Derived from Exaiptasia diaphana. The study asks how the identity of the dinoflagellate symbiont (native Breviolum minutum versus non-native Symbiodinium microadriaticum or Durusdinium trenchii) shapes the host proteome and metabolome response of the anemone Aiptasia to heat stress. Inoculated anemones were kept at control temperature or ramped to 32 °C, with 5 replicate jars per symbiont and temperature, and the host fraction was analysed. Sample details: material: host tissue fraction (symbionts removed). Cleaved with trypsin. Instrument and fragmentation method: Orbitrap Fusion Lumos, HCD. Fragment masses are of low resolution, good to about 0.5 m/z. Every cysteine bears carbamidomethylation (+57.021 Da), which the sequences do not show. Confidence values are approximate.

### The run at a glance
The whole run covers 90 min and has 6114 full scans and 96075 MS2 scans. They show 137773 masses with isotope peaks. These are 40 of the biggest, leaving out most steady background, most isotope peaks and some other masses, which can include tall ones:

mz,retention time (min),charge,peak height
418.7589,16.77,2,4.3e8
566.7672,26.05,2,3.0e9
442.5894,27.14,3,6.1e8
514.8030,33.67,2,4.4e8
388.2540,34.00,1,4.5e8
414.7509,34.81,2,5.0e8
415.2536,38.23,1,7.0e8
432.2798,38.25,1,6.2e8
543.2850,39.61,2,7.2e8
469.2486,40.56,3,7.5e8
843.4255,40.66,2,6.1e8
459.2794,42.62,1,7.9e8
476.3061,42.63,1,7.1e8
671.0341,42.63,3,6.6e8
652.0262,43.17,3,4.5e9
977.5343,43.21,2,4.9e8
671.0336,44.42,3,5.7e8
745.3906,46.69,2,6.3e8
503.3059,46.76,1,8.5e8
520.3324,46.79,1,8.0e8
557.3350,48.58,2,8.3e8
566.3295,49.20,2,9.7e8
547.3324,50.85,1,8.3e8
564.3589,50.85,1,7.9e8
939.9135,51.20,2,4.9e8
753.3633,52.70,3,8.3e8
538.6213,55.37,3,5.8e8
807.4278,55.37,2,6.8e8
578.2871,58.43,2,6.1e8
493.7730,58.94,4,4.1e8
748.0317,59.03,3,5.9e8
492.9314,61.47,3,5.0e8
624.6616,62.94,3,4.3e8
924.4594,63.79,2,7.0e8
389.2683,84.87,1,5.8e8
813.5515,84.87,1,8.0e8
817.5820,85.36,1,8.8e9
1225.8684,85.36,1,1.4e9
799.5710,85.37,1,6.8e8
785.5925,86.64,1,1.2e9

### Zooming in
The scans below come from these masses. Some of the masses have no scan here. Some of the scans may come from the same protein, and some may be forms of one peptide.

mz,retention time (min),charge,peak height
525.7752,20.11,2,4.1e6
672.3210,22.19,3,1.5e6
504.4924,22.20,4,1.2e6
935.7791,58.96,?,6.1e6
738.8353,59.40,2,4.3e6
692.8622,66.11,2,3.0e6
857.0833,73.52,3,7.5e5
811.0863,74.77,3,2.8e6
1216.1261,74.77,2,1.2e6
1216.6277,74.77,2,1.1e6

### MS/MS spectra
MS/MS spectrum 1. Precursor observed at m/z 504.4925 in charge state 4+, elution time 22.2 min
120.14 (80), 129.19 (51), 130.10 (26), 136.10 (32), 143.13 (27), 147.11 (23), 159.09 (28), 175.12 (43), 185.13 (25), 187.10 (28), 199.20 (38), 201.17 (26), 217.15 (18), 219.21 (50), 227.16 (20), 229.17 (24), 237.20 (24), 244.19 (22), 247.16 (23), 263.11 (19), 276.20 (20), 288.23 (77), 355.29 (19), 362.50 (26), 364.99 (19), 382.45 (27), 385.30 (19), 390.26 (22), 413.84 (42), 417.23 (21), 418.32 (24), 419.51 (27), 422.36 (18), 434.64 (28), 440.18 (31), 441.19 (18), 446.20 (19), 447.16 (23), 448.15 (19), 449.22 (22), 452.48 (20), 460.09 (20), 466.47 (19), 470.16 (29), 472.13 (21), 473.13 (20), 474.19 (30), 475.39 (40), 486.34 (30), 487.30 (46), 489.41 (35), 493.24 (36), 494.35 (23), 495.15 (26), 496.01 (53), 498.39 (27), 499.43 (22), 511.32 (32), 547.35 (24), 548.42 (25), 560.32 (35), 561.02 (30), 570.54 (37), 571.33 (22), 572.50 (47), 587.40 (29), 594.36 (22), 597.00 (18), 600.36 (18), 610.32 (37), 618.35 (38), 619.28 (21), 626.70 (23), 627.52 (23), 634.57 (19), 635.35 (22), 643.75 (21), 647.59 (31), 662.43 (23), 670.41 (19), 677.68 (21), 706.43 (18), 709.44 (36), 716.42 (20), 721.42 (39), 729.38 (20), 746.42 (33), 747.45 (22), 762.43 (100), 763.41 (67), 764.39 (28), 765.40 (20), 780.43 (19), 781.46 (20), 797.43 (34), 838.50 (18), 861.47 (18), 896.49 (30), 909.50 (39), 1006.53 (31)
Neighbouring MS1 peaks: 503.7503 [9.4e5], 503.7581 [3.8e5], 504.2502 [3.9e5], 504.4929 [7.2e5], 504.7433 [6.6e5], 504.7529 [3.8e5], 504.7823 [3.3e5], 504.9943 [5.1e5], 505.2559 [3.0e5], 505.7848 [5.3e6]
Likeliest peptide: LLSHGECVIGGETDEKDR
Assignment confidence: very high, 99%
Source protein: Aldehyde dehydrogenase (A0A913X7N8)
Identified fragments:
m/z 175.12: y1
m/z 199.20: a2
m/z 227.16: b2
m/z 418.32: y3
m/z 475.39: y8^2+
m/z 547.35: y4
m/z 560.32: y10^2+
m/z 662.43: y5
m/z 677.68: b13^2+
m/z 797.43: b7
m/z 896.49: b8
m/z 1006.53: y9

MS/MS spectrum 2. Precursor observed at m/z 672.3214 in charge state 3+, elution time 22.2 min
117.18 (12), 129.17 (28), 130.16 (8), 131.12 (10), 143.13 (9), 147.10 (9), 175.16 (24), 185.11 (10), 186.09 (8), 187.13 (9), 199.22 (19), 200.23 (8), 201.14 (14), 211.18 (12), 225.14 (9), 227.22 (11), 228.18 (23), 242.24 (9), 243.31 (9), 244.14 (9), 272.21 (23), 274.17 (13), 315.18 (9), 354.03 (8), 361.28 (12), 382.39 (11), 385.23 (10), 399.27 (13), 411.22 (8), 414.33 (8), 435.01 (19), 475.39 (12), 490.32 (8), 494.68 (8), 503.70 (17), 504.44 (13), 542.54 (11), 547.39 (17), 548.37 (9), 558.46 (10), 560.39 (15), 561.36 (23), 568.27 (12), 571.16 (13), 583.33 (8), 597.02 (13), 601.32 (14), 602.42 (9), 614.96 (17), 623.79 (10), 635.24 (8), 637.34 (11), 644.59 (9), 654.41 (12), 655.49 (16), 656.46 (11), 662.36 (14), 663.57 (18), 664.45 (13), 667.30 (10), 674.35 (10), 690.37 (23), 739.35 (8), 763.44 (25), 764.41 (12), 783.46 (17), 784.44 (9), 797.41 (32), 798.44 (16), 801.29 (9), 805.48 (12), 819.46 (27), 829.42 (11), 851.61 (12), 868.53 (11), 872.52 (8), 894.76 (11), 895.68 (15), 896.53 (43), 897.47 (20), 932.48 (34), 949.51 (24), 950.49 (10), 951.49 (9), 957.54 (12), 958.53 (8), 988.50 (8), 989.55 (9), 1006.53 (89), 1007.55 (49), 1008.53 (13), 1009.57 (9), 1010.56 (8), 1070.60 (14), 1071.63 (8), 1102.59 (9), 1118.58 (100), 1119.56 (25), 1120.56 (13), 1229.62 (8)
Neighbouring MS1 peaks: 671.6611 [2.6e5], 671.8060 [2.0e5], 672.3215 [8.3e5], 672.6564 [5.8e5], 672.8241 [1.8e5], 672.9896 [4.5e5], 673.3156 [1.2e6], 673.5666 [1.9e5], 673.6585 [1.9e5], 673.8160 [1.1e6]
The same neutral mass as scan 1, at another charge and at about the same time. Shared peaks include that scan's b2, b7, b8, y1, y4, y5, y9 and y10^2+.
Likeliest peptide: LLSHGECVIGGETDEKDR
Assignment confidence: very high, 99%
Source protein: Aldehyde dehydrogenase (A0A913X7N8)
Identified fragments:
m/z 175.16: y1
m/z 199.22: a2
m/z 227.22: b2
m/z 272.21: y2-H2O
m/z 382.39: y6^2+
m/z 399.27: b7^2+
m/z 490.32: b5-H2O
m/z 503.70: y9^2+ or y13^3+
m/z 547.39: y4
m/z 560.39: y10^2+
m/z 637.34: b6
m/z 662.36: y5
m/z 763.44: y6
m/z 764.41: y6 13C
m/z 797.41: b7
m/z 798.44: b7 13C
m/z 851.61: y15^2+
m/z 868.53: a8
m/z 896.53: b8
m/z 897.47: b8 13C
m/z 932.48: y8-NH3
m/z 949.51: y8
m/z 950.49: y8 13C
m/z 1006.53: y9
m/z 1007.55: y9 13C

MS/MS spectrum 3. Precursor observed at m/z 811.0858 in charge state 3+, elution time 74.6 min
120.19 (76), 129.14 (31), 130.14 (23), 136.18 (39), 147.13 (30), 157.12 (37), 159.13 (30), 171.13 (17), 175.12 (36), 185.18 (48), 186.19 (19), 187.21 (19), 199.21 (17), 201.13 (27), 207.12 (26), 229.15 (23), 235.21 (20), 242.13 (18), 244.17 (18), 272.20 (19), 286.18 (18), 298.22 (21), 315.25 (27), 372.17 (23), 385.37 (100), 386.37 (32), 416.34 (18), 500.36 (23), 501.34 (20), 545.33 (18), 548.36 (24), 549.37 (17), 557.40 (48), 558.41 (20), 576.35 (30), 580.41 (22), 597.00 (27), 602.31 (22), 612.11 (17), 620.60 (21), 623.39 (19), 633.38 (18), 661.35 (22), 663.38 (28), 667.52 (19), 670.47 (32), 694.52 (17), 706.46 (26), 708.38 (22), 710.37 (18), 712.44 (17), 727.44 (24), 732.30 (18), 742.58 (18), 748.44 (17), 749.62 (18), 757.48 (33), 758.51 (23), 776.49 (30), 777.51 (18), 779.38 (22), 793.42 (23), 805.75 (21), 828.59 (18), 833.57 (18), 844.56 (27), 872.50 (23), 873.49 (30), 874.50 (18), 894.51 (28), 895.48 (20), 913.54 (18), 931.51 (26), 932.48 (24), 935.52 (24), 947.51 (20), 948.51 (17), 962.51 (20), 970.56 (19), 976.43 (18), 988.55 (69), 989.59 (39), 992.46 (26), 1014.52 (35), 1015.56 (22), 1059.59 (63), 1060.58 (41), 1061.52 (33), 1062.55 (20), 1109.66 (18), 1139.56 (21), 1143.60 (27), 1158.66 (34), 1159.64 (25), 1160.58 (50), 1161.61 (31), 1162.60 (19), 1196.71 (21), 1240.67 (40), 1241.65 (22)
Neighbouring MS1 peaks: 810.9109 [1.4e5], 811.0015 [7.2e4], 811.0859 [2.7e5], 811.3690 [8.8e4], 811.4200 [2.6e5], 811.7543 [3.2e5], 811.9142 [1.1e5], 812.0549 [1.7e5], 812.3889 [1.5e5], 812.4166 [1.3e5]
Likeliest peptide: AITDFIDGGGNVLVAGSSSIGDPLR
Assignment confidence: very high, 99%
Source protein: Dolichyl-diphosphooligosaccharide--protein glycosyltransferase 48 kDa subunit (A0A913X7Z8)
Identified fragments:
m/z 120.19: immonium F
m/z 157.12: y1-H2O or a2
m/z 175.12: y1
m/z 185.18: b2
m/z 286.18: b3
m/z 385.37: y3
m/z 386.37: y3 13C
m/z 500.36: y4
m/z 548.36: b5
m/z 557.40: y5
m/z 558.41: y5 13C
m/z 633.38: a6
m/z 661.35: b6
m/z 670.47: y6
m/z 748.44: a7
m/z 757.48: y7
m/z 776.49: b7
m/z 777.51: b7 13C
m/z 828.59: y18^2+
m/z 844.56: y8
m/z 872.50: b9-H2O or b19-H2O^2+
m/z 913.54: y9-H2O
m/z 931.51: y9
m/z 947.51: b10
m/z 970.56: y10-H2O
m/z 988.55: y10
m/z 989.59: y10 13C
m/z 1059.59: y11
m/z 1060.58: y11 13C
m/z 1158.66: y12
m/z 1159.64: y12 13C
m/z 1160.58: b12
m/z 1161.61: b12 13C

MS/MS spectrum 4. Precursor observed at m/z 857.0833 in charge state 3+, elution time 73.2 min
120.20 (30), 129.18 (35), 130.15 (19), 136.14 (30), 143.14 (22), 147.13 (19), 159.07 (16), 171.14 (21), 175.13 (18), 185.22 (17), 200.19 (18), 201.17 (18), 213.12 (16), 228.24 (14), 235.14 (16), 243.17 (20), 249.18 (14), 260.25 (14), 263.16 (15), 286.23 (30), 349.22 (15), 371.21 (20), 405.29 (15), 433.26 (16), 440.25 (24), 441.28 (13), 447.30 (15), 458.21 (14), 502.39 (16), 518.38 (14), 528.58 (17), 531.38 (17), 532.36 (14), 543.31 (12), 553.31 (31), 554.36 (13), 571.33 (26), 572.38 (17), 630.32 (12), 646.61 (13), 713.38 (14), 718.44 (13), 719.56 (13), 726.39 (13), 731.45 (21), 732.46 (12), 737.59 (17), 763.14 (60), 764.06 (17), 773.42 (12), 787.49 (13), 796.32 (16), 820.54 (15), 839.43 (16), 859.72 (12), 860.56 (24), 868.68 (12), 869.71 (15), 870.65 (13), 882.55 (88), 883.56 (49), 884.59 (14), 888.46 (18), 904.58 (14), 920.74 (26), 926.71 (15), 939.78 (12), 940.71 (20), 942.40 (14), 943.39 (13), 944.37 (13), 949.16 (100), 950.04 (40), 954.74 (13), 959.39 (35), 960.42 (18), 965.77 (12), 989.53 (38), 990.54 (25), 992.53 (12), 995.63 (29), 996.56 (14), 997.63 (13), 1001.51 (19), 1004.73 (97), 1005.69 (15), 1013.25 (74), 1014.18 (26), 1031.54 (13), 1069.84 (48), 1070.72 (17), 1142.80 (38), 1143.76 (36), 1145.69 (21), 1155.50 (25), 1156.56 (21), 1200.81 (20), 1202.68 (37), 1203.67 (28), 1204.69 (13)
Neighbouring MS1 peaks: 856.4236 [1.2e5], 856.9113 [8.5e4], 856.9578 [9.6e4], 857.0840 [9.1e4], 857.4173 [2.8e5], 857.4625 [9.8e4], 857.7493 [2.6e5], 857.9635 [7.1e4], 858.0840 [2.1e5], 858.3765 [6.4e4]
Likeliest peptide: YLDEDCYPVVLGGVEETQELLK
Assignment confidence: high, 90%
Source protein: Aldehyde dehydrogenase (A0A913X7N8)
Identified fragments:
m/z 129.18: y1-H2O
m/z 136.14: immonium Y
m/z 147.13: y1
m/z 249.18: a2
m/z 260.25: y2
m/z 502.39: y4
m/z 630.32: y5
m/z 731.45: y6
m/z 732.46: y6 13C
m/z 796.32: b6
m/z 860.56: y7
m/z 959.39: b7
m/z 960.42: b7 13C
m/z 989.53: y8
m/z 990.54: y8 13C
m/z 1145.69: y10
m/z 1155.50: b9
m/z 1156.56: b9 13C
m/z 1202.68: y11

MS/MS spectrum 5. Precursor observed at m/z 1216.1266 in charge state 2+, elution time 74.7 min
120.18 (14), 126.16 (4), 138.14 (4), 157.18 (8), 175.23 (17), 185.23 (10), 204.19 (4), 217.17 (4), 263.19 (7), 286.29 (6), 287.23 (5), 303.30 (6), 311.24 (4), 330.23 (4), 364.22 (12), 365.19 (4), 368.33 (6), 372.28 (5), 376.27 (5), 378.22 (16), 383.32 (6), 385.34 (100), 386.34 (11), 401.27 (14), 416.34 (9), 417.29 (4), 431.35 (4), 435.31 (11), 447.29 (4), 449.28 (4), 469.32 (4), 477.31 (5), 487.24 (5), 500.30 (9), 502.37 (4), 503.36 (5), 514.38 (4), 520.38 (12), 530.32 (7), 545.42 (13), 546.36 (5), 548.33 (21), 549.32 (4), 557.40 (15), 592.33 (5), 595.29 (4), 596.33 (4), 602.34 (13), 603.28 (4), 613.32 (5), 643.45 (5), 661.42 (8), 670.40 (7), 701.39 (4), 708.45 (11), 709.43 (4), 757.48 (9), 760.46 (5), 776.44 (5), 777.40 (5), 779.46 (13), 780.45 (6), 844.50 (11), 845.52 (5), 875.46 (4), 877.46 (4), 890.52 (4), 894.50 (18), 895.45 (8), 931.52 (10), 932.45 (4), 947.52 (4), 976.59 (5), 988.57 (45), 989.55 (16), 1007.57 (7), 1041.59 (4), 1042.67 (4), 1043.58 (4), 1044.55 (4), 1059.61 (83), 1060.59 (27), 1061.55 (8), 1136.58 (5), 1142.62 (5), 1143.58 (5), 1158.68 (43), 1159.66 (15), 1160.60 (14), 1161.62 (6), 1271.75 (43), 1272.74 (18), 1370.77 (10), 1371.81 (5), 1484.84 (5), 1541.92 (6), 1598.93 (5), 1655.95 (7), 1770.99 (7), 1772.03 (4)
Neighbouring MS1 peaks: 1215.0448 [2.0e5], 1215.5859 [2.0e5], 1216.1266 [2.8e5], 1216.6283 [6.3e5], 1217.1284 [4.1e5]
Same neutral mass as scan 3, at another charge and at about the same time. Recurring here: scan 3's y5, y6, y7, y8, y9, y10, y11 and y12.
Likeliest peptide: AITDFIDGGGNVLVAGSSSIGDPLR
Assignment confidence: very high, 99%
Source protein: Dolichyl-diphosphooligosaccharide--protein glycosyltransferase 48 kDa subunit (A0A913X7Z8)
Identified fragments:
m/z 120.18: immonium F
m/z 157.18: a2 or y1-H2O
m/z 175.23: y1
m/z 185.23: b2
m/z 286.29: b3
m/z 368.33: y3-NH3
m/z 383.32: b4-H2O
m/z 385.34: y3
m/z 386.34: y3 13C
m/z 401.27: b4
m/z 500.30: y4
m/z 520.38: a5
m/z 530.32: b5-H2O
m/z 548.33: b5
m/z 549.32: b5 13C
m/z 557.40: y5
m/z 643.45: b6-H2O
m/z 661.42: b6
m/z 670.40: y6
m/z 757.48: y7
m/z 776.44: b7
m/z 844.50: y8
m/z 845.52: y8 13C
m/z 890.52: b9
m/z 931.52: y9
m/z 932.45: y9 13C
m/z 947.52: b10
m/z 988.57: y10
m/z 989.55: y10 13C
m/z 1041.59: y11-H2O
m/z 1044.55: b11-NH3
m/z 1059.61: y11
m/z 1060.59: y11 13C
m/z 1061.55: b11
m/z 1142.62: b12-H2O
m/z 1143.58: b12-NH3
m/z 1158.68: y12
m/z 1159.66: y12 13C
m/z 1271.75: y13
m/z 1272.74: y13 13C
m/z 1370.77: y14
m/z 1371.81: y14 13C
m/z 1484.84: y15
m/z 1541.92: y16
m/z 1598.93: y17
m/z 1655.95: y18
m/z 1770.99: y19
m/z 1772.03: y19 13C

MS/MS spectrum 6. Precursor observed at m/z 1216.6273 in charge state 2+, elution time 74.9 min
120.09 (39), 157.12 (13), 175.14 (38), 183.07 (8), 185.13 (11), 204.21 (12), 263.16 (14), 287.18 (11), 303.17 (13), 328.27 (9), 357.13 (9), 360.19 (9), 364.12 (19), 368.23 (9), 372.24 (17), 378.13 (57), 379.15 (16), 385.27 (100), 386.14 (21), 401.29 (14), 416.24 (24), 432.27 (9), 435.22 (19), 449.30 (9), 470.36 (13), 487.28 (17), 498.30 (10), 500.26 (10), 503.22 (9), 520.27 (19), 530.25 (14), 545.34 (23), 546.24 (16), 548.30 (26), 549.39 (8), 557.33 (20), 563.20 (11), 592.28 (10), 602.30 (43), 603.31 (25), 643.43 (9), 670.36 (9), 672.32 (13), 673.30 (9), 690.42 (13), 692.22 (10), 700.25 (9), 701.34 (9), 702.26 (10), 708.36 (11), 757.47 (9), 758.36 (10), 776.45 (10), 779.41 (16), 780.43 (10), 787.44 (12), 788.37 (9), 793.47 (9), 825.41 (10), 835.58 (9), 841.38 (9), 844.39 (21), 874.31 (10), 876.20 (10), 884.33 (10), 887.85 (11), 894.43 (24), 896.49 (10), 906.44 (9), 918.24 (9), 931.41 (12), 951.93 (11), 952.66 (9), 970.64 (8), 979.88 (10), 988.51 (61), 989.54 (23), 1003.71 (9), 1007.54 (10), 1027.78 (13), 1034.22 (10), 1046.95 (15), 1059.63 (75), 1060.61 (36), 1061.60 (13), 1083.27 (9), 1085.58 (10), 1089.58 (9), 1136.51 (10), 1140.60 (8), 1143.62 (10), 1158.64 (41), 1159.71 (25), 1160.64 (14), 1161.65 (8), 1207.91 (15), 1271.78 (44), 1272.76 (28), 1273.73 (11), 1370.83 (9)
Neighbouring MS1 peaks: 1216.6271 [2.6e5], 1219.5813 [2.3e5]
Likeliest peptide: AITDFIDGGGNVLVAGSSSIGDPLR picked at isotope +1
Assignment confidence: very high, 99%
Source protein: Dolichyl-diphosphooligosaccharide--protein glycosyltransferase 48 kDa subunit (A0A913X7Z8)
Identified fragments:
m/z 120.09: immonium F
m/z 157.12: a2 or y1-H2O
m/z 175.14: y1
m/z 185.13: b2
m/z 368.23: y3-NH3
m/z 385.27: y3
m/z 386.14: y3 13C
m/z 401.29: b4
m/z 500.26: y4
m/z 520.27: a5
m/z 530.25: b5-H2O
m/z 548.30: b5
m/z 549.39: b5 13C
m/z 557.33: y5
m/z 643.43: b6-H2O
m/z 670.36: y6
m/z 757.47: y7
m/z 758.36: b7-H2O
m/z 776.45: b7
m/z 844.39: y8
m/z 931.41: y9
m/z 988.51: y10
m/z 989.54: y10 13C
m/z 1059.63: y11
m/z 1060.61: y11 13C
m/z 1140.60: y12-H2O
m/z 1158.64: y12
m/z 1159.71: y12 13C
m/z 1271.78: y13
m/z 1272.76: y13 13C
m/z 1370.83: y14

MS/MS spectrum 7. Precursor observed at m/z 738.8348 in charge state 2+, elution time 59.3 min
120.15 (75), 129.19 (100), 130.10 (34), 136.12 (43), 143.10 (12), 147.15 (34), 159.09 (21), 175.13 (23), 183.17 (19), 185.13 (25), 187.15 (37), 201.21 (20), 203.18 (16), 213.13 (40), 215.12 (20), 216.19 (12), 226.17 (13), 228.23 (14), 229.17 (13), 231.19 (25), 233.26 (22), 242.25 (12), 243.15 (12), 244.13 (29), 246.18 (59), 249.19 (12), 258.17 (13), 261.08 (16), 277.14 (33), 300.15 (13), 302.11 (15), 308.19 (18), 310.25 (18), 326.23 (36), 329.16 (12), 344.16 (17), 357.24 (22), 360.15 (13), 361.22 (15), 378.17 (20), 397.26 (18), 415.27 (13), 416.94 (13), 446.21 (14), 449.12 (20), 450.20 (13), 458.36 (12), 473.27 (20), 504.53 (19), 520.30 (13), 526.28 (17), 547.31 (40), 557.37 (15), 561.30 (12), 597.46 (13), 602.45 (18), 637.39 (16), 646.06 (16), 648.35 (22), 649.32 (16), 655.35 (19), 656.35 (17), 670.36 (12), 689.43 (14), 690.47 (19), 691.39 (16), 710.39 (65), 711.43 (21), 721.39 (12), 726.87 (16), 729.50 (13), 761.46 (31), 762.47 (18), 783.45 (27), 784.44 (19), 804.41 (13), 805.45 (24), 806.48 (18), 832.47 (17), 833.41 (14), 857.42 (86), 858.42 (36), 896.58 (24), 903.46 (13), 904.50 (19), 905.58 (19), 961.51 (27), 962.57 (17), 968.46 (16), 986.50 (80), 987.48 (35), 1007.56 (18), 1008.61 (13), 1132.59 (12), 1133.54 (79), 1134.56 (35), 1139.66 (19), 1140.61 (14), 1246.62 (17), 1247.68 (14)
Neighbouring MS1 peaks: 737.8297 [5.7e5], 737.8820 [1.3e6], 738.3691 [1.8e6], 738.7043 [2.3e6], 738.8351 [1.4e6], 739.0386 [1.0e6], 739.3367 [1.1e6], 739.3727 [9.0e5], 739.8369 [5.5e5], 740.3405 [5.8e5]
Likeliest peptide: ETLFEFYGEDAR
Assignment confidence: very high, 99%
Source protein: Aldehyde dehydrogenase (A0A913X7N8)
Identified fragments:
m/z 120.15: immonium F
m/z 136.12: immonium Y
m/z 175.13: y1
m/z 203.18: a2
m/z 213.13: b2-H2O
m/z 228.23: y2-H2O
m/z 231.19: b2
m/z 246.18: y2
m/z 326.23: b3-H2O
m/z 344.16: b3 or y3-NH3
m/z 361.22: y3
m/z 473.27: b4-H2O or y4-NH3
m/z 547.31: y5
m/z 710.39: y6
m/z 711.43: y6 13C
m/z 857.42: y7
m/z 858.42: y7 13C
m/z 968.46: y8-H2O
m/z 986.50: y8
m/z 1133.54: y9
m/z 1134.56: y9 13C
m/z 1246.62: y10
m/z 1247.68: y10 13C

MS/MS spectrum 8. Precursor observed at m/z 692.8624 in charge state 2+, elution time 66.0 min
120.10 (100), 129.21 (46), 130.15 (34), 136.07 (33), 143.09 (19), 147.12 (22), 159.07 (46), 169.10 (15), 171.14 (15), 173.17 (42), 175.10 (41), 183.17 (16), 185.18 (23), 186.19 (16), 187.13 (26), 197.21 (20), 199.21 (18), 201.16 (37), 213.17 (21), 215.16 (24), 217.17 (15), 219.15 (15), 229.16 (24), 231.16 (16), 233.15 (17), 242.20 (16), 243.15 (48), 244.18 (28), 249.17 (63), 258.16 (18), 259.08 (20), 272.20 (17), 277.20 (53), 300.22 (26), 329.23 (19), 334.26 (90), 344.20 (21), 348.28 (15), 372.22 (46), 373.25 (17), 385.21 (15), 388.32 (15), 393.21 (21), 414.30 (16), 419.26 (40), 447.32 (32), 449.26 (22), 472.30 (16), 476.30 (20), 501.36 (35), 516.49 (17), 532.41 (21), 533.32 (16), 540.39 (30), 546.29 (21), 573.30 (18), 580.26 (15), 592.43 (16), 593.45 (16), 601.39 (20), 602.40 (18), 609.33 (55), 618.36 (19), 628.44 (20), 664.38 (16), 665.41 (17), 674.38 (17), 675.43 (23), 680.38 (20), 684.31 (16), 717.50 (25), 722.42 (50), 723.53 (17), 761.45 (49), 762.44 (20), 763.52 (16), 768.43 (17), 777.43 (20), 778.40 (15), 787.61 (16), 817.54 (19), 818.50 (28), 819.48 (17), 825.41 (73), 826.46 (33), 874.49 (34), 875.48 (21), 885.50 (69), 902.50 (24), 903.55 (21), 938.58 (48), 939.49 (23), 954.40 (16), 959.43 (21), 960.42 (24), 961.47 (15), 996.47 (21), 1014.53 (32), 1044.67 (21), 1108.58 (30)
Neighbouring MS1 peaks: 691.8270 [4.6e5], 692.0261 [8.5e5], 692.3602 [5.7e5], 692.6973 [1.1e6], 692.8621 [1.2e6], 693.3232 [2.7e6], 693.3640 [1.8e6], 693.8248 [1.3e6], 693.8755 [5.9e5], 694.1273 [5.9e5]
Likeliest peptide: FEGLIGEVFM[+15.9949]VK
Assignment confidence: very high, 99%
Source protein: Aldehyde dehydrogenase (A0A913X7N8)
Identified fragments:
m/z 129.21: y1-H2O
m/z 147.12: y1
m/z 249.17: a2
m/z 259.08: b2-H2O
m/z 277.20: b2
m/z 334.26: b3
m/z 393.21: y3
m/z 419.26: a4
m/z 447.32: b4
m/z 532.41: a5
m/z 540.39: y4
m/z 768.43: y6
m/z 825.41: y7
m/z 826.46: y7 13C
m/z 938.58: y8
m/z 939.49: y8 13C
m/z 1108.58: y10

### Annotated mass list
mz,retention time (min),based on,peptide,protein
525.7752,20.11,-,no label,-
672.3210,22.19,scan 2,LLSHGECVIGGETDEKDR,Aldehyde dehydrogenase (A0A913X7N8)
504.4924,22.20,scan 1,LLSHGECVIGGETDEKDR,Aldehyde dehydrogenase (A0A913X7N8)
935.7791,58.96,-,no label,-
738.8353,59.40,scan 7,ETLFEFYGEDAR,Aldehyde dehydrogenase (A0A913X7N8)
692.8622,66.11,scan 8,FEGLIGEVFM[+15.9949]VK,Aldehyde dehydrogenase (A0A913X7N8)
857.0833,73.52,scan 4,YLDEDCYPVVLGGVEETQELLK,Aldehyde dehydrogenase (A0A913X7N8)
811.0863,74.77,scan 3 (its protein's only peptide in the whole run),AITDFIDGGGNVLVAGSSSIGDPLR,Dolichyl-diphosphooligosaccharide--protein glycosyltransferase 48 kDa subunit (A0A913X7Z8) (rests on one peptide)
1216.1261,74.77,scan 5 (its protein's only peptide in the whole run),AITDFIDGGGNVLVAGSSSIGDPLR,Dolichyl-diphosphooligosaccharide--protein glycosyltransferase 48 kDa subunit (A0A913X7Z8) (rests on one peptide)
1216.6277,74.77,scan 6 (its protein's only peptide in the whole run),AITDFIDGGGNVLVAGSSSIGDPLR picked at isotope +1,Dolichyl-diphosphooligosaccharide--protein glycosyltransferase 48 kDa subunit (A0A913X7Z8) (rests on one peptide)

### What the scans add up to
- Scans 1, 2, 4, 7 and 8: 4 peptides of Aldehyde dehydrogenase (A0A913X7N8). These scans cover residues 52-63, 152-173, 261-272 and 292-309 of its 487 residues.